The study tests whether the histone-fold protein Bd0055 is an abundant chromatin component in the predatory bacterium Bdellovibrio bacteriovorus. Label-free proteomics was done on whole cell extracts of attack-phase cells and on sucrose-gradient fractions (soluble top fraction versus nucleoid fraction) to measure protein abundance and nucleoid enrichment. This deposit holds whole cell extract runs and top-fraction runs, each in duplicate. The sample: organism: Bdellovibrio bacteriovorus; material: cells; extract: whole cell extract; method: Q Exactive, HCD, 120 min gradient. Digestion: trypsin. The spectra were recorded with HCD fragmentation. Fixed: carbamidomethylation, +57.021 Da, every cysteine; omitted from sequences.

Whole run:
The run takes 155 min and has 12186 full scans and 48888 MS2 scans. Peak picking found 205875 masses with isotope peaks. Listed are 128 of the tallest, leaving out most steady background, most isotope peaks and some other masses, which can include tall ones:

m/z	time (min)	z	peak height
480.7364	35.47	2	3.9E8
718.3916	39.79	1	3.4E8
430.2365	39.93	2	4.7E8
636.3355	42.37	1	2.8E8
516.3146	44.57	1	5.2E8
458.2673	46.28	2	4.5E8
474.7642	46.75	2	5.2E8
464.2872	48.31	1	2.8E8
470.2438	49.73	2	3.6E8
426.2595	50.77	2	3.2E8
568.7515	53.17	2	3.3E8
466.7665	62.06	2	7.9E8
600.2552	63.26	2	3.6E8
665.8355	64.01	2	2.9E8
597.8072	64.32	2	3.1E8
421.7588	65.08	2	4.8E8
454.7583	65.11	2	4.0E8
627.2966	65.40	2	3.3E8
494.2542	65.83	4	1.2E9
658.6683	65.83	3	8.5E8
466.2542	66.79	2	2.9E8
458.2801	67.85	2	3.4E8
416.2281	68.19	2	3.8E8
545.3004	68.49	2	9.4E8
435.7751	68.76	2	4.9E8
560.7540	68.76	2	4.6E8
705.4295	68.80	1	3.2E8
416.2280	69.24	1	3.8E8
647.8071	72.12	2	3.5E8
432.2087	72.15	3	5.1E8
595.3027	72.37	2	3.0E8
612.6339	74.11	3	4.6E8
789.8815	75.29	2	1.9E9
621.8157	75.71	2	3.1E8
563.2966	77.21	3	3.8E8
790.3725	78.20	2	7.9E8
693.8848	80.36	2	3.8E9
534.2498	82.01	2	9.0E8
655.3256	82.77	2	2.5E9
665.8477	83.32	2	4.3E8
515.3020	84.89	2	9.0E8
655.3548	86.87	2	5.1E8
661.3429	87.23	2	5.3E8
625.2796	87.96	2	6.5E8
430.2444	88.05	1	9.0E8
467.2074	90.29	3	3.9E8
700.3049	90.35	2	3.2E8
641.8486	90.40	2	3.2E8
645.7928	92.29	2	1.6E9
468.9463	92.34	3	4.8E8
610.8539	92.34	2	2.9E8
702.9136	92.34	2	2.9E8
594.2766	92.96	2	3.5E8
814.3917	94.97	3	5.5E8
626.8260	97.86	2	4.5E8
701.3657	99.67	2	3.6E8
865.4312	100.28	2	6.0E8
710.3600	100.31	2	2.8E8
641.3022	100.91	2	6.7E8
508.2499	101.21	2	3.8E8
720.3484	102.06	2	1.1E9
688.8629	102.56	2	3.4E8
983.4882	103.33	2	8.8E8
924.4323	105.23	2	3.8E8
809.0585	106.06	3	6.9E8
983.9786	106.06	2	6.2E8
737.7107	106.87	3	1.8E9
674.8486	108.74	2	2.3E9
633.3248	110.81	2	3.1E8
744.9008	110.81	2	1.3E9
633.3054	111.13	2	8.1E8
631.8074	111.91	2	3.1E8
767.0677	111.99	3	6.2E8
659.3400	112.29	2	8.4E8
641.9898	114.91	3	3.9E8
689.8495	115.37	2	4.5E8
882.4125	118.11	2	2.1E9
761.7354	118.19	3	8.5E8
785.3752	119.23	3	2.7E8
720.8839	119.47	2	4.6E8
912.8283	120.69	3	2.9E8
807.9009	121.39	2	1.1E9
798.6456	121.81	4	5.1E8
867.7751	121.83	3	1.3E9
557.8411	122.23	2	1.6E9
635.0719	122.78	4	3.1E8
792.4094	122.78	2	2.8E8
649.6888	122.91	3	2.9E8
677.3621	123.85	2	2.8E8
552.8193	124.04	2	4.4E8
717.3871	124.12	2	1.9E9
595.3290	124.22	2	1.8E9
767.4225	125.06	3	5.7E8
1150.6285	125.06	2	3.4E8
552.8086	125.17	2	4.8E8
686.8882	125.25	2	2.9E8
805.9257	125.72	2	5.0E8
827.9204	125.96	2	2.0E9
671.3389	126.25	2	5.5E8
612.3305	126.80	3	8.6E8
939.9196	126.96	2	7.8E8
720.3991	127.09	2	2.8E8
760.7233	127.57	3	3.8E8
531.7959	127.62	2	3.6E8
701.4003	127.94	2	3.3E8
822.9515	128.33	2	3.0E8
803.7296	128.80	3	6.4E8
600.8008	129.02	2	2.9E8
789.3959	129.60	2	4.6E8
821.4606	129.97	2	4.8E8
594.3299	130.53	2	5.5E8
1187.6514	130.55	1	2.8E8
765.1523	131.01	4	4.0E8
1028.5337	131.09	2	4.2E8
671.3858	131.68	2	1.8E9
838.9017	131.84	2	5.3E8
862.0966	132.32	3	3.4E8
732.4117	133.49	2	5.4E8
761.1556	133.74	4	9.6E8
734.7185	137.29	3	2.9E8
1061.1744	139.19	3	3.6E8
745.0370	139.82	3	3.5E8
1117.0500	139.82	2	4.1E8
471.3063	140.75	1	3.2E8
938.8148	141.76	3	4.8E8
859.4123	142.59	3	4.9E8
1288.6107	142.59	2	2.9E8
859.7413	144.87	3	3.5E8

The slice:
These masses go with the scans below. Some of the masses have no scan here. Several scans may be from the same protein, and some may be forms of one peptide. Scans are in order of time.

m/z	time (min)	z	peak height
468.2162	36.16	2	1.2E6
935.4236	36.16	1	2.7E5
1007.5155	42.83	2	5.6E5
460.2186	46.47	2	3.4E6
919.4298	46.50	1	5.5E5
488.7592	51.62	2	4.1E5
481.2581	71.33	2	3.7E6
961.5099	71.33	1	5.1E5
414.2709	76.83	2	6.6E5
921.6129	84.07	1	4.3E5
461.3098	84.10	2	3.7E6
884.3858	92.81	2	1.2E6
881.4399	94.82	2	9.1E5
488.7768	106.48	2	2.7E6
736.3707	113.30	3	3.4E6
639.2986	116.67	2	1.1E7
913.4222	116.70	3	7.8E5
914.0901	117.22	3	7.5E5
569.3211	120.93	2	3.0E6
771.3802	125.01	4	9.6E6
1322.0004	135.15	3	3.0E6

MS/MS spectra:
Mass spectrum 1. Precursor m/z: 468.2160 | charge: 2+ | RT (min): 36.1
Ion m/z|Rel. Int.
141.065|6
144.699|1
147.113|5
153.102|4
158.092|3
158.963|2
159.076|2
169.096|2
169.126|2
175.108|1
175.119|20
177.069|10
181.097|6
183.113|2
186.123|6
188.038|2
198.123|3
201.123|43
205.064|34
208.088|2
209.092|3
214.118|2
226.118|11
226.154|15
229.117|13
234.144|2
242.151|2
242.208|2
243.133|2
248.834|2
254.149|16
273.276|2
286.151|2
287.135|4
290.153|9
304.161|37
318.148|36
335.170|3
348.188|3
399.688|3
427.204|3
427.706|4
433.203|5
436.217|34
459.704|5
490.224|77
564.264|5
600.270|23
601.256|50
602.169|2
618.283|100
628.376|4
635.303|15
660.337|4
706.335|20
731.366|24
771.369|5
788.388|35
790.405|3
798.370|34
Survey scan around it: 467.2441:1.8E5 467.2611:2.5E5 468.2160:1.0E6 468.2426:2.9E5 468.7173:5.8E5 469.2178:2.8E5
Proposed sequence: M[+15.9949]GLQGEER (99%)
From: Lipoprotein (Bd1205, Q6MNN9)
Matched peaks: 141.065 is b2-CH4SO+; 158.092 is y1-NH3+; 175.119 is y1+; 177.069 is a2+; 205.064 is b2+; 242.151 is int. LQ; 254.149 is b3-CH4SO+; 286.151 is y2-H2O+; 287.135 is y2-NH3+; 290.153 is a3+; 304.161 is y2+; 318.148 is b3+; 433.203 is y3+; 436.217 is prec-CH4SO++; 459.704 is prec-NH3++; 490.224 is y4+; 600.270 is y5-H2O+; 601.256 is y5-NH3+; 618.283 is y5+; 731.366 is y6+; 771.369 is y7-NH3+; 788.388 is y7+

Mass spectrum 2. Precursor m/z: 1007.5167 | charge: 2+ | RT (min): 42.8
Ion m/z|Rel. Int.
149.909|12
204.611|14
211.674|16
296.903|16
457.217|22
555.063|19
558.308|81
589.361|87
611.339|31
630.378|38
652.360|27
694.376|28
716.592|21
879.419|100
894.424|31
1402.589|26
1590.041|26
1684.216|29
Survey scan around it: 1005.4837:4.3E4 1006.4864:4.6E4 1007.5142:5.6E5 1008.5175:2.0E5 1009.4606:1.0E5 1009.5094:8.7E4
Proposed sequence: unassigned

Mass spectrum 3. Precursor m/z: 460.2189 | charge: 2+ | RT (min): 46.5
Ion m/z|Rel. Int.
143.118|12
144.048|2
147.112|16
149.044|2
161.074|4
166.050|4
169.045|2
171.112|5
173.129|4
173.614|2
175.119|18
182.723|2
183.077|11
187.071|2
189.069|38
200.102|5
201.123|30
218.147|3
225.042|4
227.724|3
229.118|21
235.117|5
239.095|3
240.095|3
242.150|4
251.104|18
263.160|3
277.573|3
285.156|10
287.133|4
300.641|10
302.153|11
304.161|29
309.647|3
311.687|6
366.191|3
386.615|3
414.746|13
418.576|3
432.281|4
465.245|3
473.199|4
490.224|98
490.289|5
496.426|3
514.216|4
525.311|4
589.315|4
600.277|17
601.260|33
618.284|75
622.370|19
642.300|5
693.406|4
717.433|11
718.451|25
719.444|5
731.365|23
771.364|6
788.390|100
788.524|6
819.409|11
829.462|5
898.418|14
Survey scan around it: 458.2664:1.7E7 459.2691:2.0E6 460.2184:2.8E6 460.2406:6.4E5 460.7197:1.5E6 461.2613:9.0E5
Relative to scan 1, this peptide measures about 15.99 Da lighter. Shared peaks include that scan's y1+, y2+, y4+, y5+, y6+ and y7+. Shifted by that mass: scan 1's b2+ to 189.069, b3+ to 302.153.
Proposed sequence: MGLQGEER (99%)
From: Lipoprotein (Bd1205, Q6MNN9)
Matched peaks: 143.118 is int. GL-CO; 161.074 is a2+; 171.112 is int. GL; 175.119 is y1+; 187.071 is int. GE; 189.069 is b2+; 242.150 is int. LQ; 287.133 is y2-NH3+; 300.641 is y5-H2O++; 302.153 is b3+; 304.161 is y2+; 309.647 is y5++; 366.191 is y6++; 473.199 is y4-NH3+; 490.224 is y4+; 600.277 is y5-H2O+; 601.260 is y5-NH3+; 618.284 is y5+; 731.365 is y6+; 771.364 is y7-NH3+; 788.390 is y7+

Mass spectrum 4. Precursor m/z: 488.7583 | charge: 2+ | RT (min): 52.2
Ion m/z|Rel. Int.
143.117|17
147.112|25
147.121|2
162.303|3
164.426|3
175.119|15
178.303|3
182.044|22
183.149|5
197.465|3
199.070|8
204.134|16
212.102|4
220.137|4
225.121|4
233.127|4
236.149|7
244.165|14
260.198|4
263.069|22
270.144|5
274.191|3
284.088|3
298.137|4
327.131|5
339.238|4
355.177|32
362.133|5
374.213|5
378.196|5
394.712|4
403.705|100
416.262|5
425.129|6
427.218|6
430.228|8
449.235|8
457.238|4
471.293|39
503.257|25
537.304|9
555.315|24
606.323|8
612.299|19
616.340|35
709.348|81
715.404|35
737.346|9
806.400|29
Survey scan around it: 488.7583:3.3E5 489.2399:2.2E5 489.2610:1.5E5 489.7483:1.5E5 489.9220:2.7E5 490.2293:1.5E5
Proposed sequence: GIPPYASGSK (99%)
From: Lipoprotein (Bd1205, Q6MNN9)
Matched peaks: 143.117 is a2+; 147.112 is y1+; 225.121 is y5++; 298.137 is y6-NH3++; 355.177 is y7++; 378.196 is y4+; 403.705 is y8++; 449.235 is y5+; 612.299 is y6+; 709.348 is y7+; 806.400 is y8+

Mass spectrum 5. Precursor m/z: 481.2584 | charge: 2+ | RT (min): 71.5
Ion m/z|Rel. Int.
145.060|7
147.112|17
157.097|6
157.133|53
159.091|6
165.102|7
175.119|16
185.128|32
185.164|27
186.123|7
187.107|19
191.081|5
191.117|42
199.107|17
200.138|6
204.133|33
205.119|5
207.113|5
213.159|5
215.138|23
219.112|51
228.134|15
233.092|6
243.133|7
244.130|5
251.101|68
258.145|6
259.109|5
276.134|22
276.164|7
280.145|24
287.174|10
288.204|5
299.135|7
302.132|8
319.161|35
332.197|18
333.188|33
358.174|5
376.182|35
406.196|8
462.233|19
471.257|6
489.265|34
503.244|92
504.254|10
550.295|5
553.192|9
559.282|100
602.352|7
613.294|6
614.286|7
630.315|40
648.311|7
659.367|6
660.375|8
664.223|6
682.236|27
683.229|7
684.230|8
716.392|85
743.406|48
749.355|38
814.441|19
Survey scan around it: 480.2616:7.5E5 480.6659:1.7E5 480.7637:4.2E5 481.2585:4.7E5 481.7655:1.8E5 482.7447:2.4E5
Proposed sequence: FALAPEGTR (99%)
From: Putative lysophosphatidic acid acyltransferase (Bd1844, Q6MM04)
Matched peaks: 175.119 is y1+; 191.117 is a2+; 219.112 is b2+; 276.164 is y2+; 280.145 is y5++; 332.197 is b3+; 333.188 is y3+; 462.233 is y4+; 559.282 is y5+; 613.294 is y6-NH3+; 630.315 is y6+; 743.406 is y7+; 814.441 is y8+

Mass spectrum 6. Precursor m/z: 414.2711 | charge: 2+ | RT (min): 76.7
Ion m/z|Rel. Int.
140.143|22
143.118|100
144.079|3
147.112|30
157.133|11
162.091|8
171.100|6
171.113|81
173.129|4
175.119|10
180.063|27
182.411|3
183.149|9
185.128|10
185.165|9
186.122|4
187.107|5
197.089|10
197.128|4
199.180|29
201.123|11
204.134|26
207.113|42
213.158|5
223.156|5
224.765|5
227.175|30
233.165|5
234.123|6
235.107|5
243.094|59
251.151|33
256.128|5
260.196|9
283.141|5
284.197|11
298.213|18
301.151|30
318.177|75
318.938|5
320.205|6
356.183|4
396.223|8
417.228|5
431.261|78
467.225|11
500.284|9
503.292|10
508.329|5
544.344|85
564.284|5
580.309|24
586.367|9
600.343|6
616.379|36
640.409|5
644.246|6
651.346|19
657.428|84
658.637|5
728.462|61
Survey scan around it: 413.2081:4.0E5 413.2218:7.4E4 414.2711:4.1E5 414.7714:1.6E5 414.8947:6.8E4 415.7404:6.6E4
Proposed sequence: VALLLNGK (99%)
From: ABC-type organic solvent resistance transport system ATP-binding protein (Bd3412, Q6MHX2)
Matched peaks: 143.118 is a2+; 147.112 is y1+; 157.133 is int. AL-CO; 171.113 is b2+; 185.128 is int. AL; 186.122 is y2-H2O+; 187.107 is y2-NH3+; 199.180 is int. LL-CO; 204.134 is y2+; 227.175 is int. LL; 284.197 is b3+; 298.213 is int. ALL; 301.151 is y3-NH3+; 318.177 is y3+; 431.261 is y4+; 544.344 is y5+; 657.428 is y6+; 728.462 is y7+

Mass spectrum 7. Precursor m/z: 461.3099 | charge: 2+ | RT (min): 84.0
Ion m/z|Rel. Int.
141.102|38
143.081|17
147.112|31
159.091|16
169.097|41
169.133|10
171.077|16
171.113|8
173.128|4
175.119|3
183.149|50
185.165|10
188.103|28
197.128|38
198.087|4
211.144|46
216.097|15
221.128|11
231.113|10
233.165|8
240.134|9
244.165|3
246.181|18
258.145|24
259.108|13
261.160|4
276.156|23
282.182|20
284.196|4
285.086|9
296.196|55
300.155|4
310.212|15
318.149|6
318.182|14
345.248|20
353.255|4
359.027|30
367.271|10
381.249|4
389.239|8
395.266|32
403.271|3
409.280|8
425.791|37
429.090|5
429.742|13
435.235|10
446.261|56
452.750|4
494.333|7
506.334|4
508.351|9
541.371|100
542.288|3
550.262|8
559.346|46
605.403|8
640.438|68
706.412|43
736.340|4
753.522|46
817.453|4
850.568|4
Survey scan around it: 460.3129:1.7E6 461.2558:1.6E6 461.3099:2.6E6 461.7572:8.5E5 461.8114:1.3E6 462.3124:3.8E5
Proposed sequence: APIVPVVVK (90%); else APLVPVVVK (10%)
From: Putative lysophosphatidic acid acyltransferase (Bd1844, Q6MM04)
Matched peaks for the leading candidate: 141.102 is a2+; 147.112 is y1+; 169.097 is b2+; 246.181 is y2+; 282.182 is b3+; 296.196 is int. VPV; 310.212 is int. PIV; 345.248 is y3+; 353.255 is a4+; 381.249 is b4+; 395.266 is int. VPVV; 409.280 is int. IVPV; 425.791 is y8++; 506.334 is int. PIVPV; 541.371 is y5+; 605.403 is int. PIVPVV; 640.438 is y6+; 753.522 is y7+; 850.568 is y8+
Likely co-fragmented peptide: NTFLGLEK/2 at m/z 461.26, with 216.097 is b2+; 276.156 is y2+; 389.239 is y3+; 446.261 is y4+; 559.346 is y5+; 706.412 is y6+

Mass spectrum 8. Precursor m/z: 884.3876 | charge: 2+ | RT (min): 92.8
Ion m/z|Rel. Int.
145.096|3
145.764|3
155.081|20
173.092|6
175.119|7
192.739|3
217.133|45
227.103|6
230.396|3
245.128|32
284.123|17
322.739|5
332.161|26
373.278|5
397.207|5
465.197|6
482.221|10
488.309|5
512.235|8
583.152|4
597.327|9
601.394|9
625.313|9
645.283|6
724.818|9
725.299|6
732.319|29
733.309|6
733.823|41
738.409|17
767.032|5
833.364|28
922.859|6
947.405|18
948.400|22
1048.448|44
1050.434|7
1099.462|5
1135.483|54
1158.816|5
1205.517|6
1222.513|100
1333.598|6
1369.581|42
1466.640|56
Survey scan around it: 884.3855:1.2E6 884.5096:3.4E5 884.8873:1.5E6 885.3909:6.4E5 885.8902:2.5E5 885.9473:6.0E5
Proposed sequence: ATEPFSSTNTSYCFR (99%)
From: Putative DNA-binding protein (Bd1709, Q6MMC7)
Matched peaks: 145.096 is a2+; 155.081 is b2-H2O+; 173.092 is b2+; 175.119 is y1+; 217.133 is int. PF-CO; 227.103 is int. EP; 245.128 is int. PF; 284.123 is b3-H2O+; 332.161 is int. PFS; 465.197 is y3-NH3+; 482.221 is y3+; 645.283 is y4+; 724.818 is y12-H2O++; 732.319 is y5+; 733.823 is y12++; 833.364 is y6+; 947.405 is y7+; 1048.448 is y8+; 1135.483 is y9+; 1222.513 is y10+; 1369.581 is y11+; 1466.640 is y12+

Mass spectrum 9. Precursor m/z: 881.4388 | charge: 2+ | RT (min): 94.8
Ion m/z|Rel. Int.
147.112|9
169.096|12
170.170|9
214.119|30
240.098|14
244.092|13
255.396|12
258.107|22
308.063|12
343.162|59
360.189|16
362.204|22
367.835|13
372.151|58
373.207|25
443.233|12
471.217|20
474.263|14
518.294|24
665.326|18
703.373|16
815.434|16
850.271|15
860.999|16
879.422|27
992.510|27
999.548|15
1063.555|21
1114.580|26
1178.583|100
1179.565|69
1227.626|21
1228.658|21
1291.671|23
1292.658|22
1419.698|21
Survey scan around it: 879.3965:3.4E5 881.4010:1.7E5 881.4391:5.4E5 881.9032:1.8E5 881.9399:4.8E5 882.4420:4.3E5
Proposed sequence: VNEQIDALDVM[+15.9949]GVNTK (99%)
From: ABC-type organic solvent resistance transport system permease protein (Bd3123, Q6MIN1)
Matched peaks: 147.112 is y1+; 214.119 is b2+; 240.098 is int. EQ-H2O; 244.092 is int. NE; 258.107 is int. EQ; 343.162 is b3+; 362.204 is y3+; 372.151 is int. NEQ; 471.217 is b4+; 518.294 is y5+; 665.326 is y6+; 879.422 is y8+; 992.510 is y9+; 999.548 is y10-CH4SO+; 1063.555 is y10+; 1114.580 is y11-CH4SO+; 1178.583 is y11+; 1291.671 is y12+; 1419.698 is y13+

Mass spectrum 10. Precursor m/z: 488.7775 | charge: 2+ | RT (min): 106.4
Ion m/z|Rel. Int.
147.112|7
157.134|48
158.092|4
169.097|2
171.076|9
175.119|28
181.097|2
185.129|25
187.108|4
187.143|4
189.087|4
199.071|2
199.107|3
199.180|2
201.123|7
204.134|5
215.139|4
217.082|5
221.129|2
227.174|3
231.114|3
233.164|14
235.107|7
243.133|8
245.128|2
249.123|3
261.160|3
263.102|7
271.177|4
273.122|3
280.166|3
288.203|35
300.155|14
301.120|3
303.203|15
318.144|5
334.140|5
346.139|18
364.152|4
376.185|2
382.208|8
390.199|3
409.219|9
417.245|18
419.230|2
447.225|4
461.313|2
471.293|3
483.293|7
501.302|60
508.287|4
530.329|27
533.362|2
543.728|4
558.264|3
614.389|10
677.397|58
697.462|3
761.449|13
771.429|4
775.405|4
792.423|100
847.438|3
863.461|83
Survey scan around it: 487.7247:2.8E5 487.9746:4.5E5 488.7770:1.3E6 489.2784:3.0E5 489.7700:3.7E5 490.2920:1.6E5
Proposed sequence: IADFIEIR (99%)
From: ABC-type organic solvent resistance transport system permease protein (Bd3123, Q6MIN1)
Matched peaks: 157.134 is a2+; 158.092 is y1-NH3+; 175.119 is y1+; 185.129 is b2+; 215.139 is int. IE-CO; 233.164 is int. FI-CO; 235.107 is int. DF-CO; 243.133 is int. IE; 261.160 is int. FI; 263.102 is int. DF; 271.177 is y2-NH3+; 288.203 is y2+; 300.155 is b3+; 334.140 is int. ADF; 376.185 is int. DFI; 390.199 is int. FIE; 417.245 is y3+; 419.230 is a4+; 447.225 is b4+; 530.329 is y4+; 677.397 is y5+; 775.405 is y6-NH3+; 792.423 is y6+; 863.461 is y7+
Likely co-fragmented peptide: DTFIPTVGK/2 at m/z 489.27, with 147.112 is y1+; 204.134 is y2+; 217.082 is b2+; 303.203 is y3+; 364.152 is b3+; 501.302 is y5+; 614.389 is y6+

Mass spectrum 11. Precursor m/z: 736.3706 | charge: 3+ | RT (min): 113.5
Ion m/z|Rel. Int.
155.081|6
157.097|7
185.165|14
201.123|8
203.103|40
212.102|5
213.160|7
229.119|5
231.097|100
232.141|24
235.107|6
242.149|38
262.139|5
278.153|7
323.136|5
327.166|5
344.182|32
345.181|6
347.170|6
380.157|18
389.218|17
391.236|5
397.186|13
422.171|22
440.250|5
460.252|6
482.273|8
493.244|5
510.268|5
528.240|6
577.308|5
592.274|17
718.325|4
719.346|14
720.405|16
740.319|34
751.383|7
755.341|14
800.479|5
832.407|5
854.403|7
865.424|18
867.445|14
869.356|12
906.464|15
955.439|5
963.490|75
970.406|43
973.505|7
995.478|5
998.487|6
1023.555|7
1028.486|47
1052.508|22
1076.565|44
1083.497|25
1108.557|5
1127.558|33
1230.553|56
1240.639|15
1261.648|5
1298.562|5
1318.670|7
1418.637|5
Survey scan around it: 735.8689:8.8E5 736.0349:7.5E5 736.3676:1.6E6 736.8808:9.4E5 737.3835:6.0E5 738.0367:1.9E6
Proposed sequence: GVTSILVTHDMPTVYAVCDK as its M+1 isotope (90%)
From: ABC-type organic solvent resistance transport system ATP-binding protein (Bd3412, Q6MHX2)
Matched peaks: 157.097 is b2+; 262.139 is y2+; 327.166 is b4-H2O+; 345.181 is b4+; 422.171 is y3+; 440.250 is b5-H2O+; 592.274 is y5+; 718.325 is y12++; 755.341 is y6+; 854.403 is y7+; 955.439 is y8+; 1023.555 is b10+; 1052.508 is y9+; 1298.562 is y11+

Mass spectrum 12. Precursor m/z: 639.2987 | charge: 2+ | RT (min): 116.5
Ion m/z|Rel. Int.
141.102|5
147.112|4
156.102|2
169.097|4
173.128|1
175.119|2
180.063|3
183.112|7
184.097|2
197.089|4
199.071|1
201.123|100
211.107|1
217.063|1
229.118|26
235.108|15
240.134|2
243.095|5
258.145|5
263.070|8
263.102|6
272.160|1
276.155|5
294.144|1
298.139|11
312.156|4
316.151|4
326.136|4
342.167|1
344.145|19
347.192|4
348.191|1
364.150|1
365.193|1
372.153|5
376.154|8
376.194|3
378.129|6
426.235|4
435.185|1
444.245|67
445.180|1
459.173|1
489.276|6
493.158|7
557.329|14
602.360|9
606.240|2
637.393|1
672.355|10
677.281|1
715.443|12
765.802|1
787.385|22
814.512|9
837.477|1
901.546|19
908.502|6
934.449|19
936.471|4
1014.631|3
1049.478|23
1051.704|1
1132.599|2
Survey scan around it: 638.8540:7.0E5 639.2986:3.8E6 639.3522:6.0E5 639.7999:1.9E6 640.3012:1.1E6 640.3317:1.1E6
Proposed sequence: DLDFDDLPAEK (99%)
From: Lipoprotein (Bd1205, Q6MNN9)
Matched peaks: 141.102 is int. PA-CO; 147.112 is y1+; 169.097 is int. PA; 201.123 is a2+; 211.107 is b2-H2O+; 229.118 is b2+; 235.108 is int. DF-CO; 258.145 is y2-H2O+; 263.102 is int. DF; 276.155 is y2+; 298.139 is int. PAE; 316.151 is a3+; 326.136 is b3-H2O+; 344.145 is b3+; 347.192 is y3+; 378.129 is int. DFD; 426.235 is y4-H2O+; 444.245 is y4+; 493.158 is int. DFDD; 557.329 is y5+; 606.240 is b5+; 672.355 is y6+; 787.385 is y7+; 934.449 is y8+; 1049.478 is y9+

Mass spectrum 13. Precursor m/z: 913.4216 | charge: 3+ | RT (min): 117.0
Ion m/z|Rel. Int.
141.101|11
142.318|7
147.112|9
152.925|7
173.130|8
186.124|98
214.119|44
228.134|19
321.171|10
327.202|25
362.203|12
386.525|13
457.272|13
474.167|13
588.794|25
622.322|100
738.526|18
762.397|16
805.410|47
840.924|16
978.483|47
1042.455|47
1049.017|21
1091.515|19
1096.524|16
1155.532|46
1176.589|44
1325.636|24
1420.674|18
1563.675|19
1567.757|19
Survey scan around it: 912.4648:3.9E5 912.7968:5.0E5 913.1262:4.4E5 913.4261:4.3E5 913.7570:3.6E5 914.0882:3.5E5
Proposed sequence: AMM[+15.9949]MHPEVVLYDEPTAGLDPYNTK (40%); else AMMM[+15.9949]HPEVVLYDEPTAGLDPYNTK (30%); else AM[+15.9949]MMHPEVVLYDEPTAGLDPYNTK (15%)
From: ABC-type organic solvent resistance transport system ATP-binding protein (Bd3412, Q6MHX2)
Matched peaks for the leading candidate: 147.112 is y1+; 362.203 is y3+; 588.794 is y11++; 622.322 is y5+; 978.483 is y9+; 1042.455 is b9+; 1155.532 is b10+; 1176.589 is y11+; 1420.674 is y13+

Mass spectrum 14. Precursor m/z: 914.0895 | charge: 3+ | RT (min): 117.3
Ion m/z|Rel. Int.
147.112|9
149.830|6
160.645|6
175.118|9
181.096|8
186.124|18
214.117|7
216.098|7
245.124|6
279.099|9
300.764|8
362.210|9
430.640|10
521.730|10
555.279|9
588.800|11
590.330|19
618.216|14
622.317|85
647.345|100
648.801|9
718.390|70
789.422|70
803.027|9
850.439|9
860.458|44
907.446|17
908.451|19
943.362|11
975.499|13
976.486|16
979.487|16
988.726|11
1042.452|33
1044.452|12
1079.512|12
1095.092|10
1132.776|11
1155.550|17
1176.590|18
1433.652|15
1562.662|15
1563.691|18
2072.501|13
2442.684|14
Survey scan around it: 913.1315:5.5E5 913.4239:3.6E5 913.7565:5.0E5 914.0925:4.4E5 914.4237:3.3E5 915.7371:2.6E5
Proposed sequence: AMM[+15.9949]MHPEVVLYDEPTAGLDPYNTK as its M+2 isotope (35%); else AMMM[+15.9949]HPEVVLYDEPTAGLDPYNTK as its M+2 isotope (35%); else AM[+15.9949]MMHPEVVLYDEPTAGLDPYNTK as its M+2 isotope (20%)
From: ABC-type organic solvent resistance transport system ATP-binding protein (Bd3412, Q6MHX2)
Matched peaks for the leading candidate: 147.112 is y1+; 362.210 is y3+; 521.730 is b9++; 555.279 is int. PTAGLD; 588.800 is y11++; 618.216 is b5+; 622.317 is y5+; 850.439 is y7+; 907.446 is y8+; 908.451 is y8+ iso1; 1042.452 is b9+; 1155.550 is b10+; 1176.590 is y11+; 1433.652 is b12+; 1562.662 is b13+

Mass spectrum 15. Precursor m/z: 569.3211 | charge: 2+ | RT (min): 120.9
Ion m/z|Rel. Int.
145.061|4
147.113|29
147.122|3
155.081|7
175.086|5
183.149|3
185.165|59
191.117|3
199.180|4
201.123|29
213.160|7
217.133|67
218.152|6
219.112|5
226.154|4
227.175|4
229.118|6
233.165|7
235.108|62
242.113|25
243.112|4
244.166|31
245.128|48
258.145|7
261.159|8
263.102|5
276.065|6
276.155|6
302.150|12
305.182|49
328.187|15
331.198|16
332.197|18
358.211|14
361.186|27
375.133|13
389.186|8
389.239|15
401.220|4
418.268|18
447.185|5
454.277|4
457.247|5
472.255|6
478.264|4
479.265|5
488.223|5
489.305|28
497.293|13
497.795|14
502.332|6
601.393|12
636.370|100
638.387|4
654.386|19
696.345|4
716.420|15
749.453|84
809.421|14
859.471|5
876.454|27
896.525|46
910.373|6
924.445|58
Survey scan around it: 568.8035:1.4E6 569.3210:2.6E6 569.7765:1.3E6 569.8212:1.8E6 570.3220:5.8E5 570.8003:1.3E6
Proposed sequence: SGPFIFAISAK (99%)
From: Putative lysophosphatidic acid acyltransferase (Bd1844, Q6MM04)
Matched peaks: 145.061 is b2+; 147.113 is y1+; 201.123 is y2-NH3+; 218.152 is y2+; 242.113 is b3+; 302.150 is int. GPF; 305.182 is y3+; 332.197 is int. IFA; 358.211 is int. PFI; 361.186 is a4+; 389.186 is b4+; 418.268 is y4+; 479.265 is int. FIFA; 489.305 is y5+; 497.293 is y9++; 497.795 is y9++ iso1; 636.370 is y6+; 749.453 is y7+; 896.525 is y8+

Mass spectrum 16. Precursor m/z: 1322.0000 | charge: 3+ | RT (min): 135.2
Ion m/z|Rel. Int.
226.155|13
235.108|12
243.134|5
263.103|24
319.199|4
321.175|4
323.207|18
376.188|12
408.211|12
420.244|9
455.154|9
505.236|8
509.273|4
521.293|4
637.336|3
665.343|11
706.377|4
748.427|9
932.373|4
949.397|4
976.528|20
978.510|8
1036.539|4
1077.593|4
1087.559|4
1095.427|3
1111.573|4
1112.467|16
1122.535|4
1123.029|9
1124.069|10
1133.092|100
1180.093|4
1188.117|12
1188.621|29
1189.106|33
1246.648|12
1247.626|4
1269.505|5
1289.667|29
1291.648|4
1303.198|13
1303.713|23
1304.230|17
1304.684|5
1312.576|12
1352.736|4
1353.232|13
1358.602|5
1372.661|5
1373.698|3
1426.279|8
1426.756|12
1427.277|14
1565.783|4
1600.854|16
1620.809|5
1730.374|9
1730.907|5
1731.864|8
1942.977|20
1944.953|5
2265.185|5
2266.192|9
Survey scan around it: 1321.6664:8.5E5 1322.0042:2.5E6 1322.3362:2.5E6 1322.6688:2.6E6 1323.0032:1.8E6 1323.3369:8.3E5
Proposed sequence: unidentified

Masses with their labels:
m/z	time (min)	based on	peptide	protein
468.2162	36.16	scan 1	M[+15.9949]GLQGEER	Lipoprotein (Q6MNN9)
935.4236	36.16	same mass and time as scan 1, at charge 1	M[+15.9949]GLQGEER	Lipoprotein (Q6MNN9)
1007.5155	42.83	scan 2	not assigned	-
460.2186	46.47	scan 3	MGLQGEER	Lipoprotein (Q6MNN9)
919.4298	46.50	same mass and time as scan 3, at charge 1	MGLQGEER	Lipoprotein (Q6MNN9)
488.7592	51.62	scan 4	GIPPYASGSK	Lipoprotein (Q6MNN9)
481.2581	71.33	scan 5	FALAPEGTR	Putative lysophosphatidic acid acyltransferase (Q6MM04)
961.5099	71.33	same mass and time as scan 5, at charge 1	FALAPEGTR	Putative lysophosphatidic acid acyltransferase (Q6MM04)
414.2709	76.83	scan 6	VALLLNGK	ABC-type organic solvent resistance transport system ATP-binding protein (Q6MHX2)
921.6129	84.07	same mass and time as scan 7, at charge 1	APIVPVVVK	Putative lysophosphatidic acid acyltransferase (Q6MM04)
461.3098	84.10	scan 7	APIVPVVVK	Putative lysophosphatidic acid acyltransferase (Q6MM04)
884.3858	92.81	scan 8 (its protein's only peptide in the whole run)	ATEPFSSTNTSYCFR	Putative DNA-binding protein (Q6MMC7) (rests on one peptide)
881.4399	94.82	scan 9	VNEQIDALDVM[+15.9949]GVNTK	ABC-type organic solvent resistance transport system permease protein (Q6MIN1)
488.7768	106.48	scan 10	IADFIEIR	ABC-type organic solvent resistance transport system permease protein (Q6MIN1)
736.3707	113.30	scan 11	GVTSILVTHDMPTVYAVCDK as its M+1 isotope	ABC-type organic solvent resistance transport system ATP-binding protein (Q6MHX2)
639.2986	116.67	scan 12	DLDFDDLPAEK	Lipoprotein (Q6MNN9)
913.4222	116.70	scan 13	AMM[+15.9949]MHPEVVLYDEPTAGLDPYNTK (site uncertain)	ABC-type organic solvent resistance transport system ATP-binding protein (Q6MHX2)
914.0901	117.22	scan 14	AMM[+15.9949]MHPEVVLYDEPTAGLDPYNTK as its M+2 isotope (site uncertain)	ABC-type organic solvent resistance transport system ATP-binding protein (Q6MHX2)
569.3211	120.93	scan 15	SGPFIFAISAK	Putative lysophosphatidic acid acyltransferase (Q6MM04)
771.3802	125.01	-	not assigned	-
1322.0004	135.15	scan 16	not assigned	-

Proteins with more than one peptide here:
- Scans 1, 3, 4 and 12: 3 peptides of Lipoprotein (Bd1205, Q6MNN9). These scans cover residues 23-33 and 118-135 of its 144 residues.
- Scans 5, 7 and 15: 3 peptides of Putative lysophosphatidic acid acyltransferase (Bd1844, Q6MM04). These scans cover residues 147-155 and 166-185 of its 245 residues.
- Scans 6, 11, 13 and 14: 3 peptides of ABC-type organic solvent resistance transport system ATP-binding protein (Bd3412, Q6MHX2). These scans cover residues 158-181 and 194-221 of its 248 residues.
- Scans 9 and 10: 2 peptides of ABC-type organic solvent resistance transport system permease protein (Bd3123, Q6MIN1). These scans cover residues 134-149 and 198-205 of its 275 residues.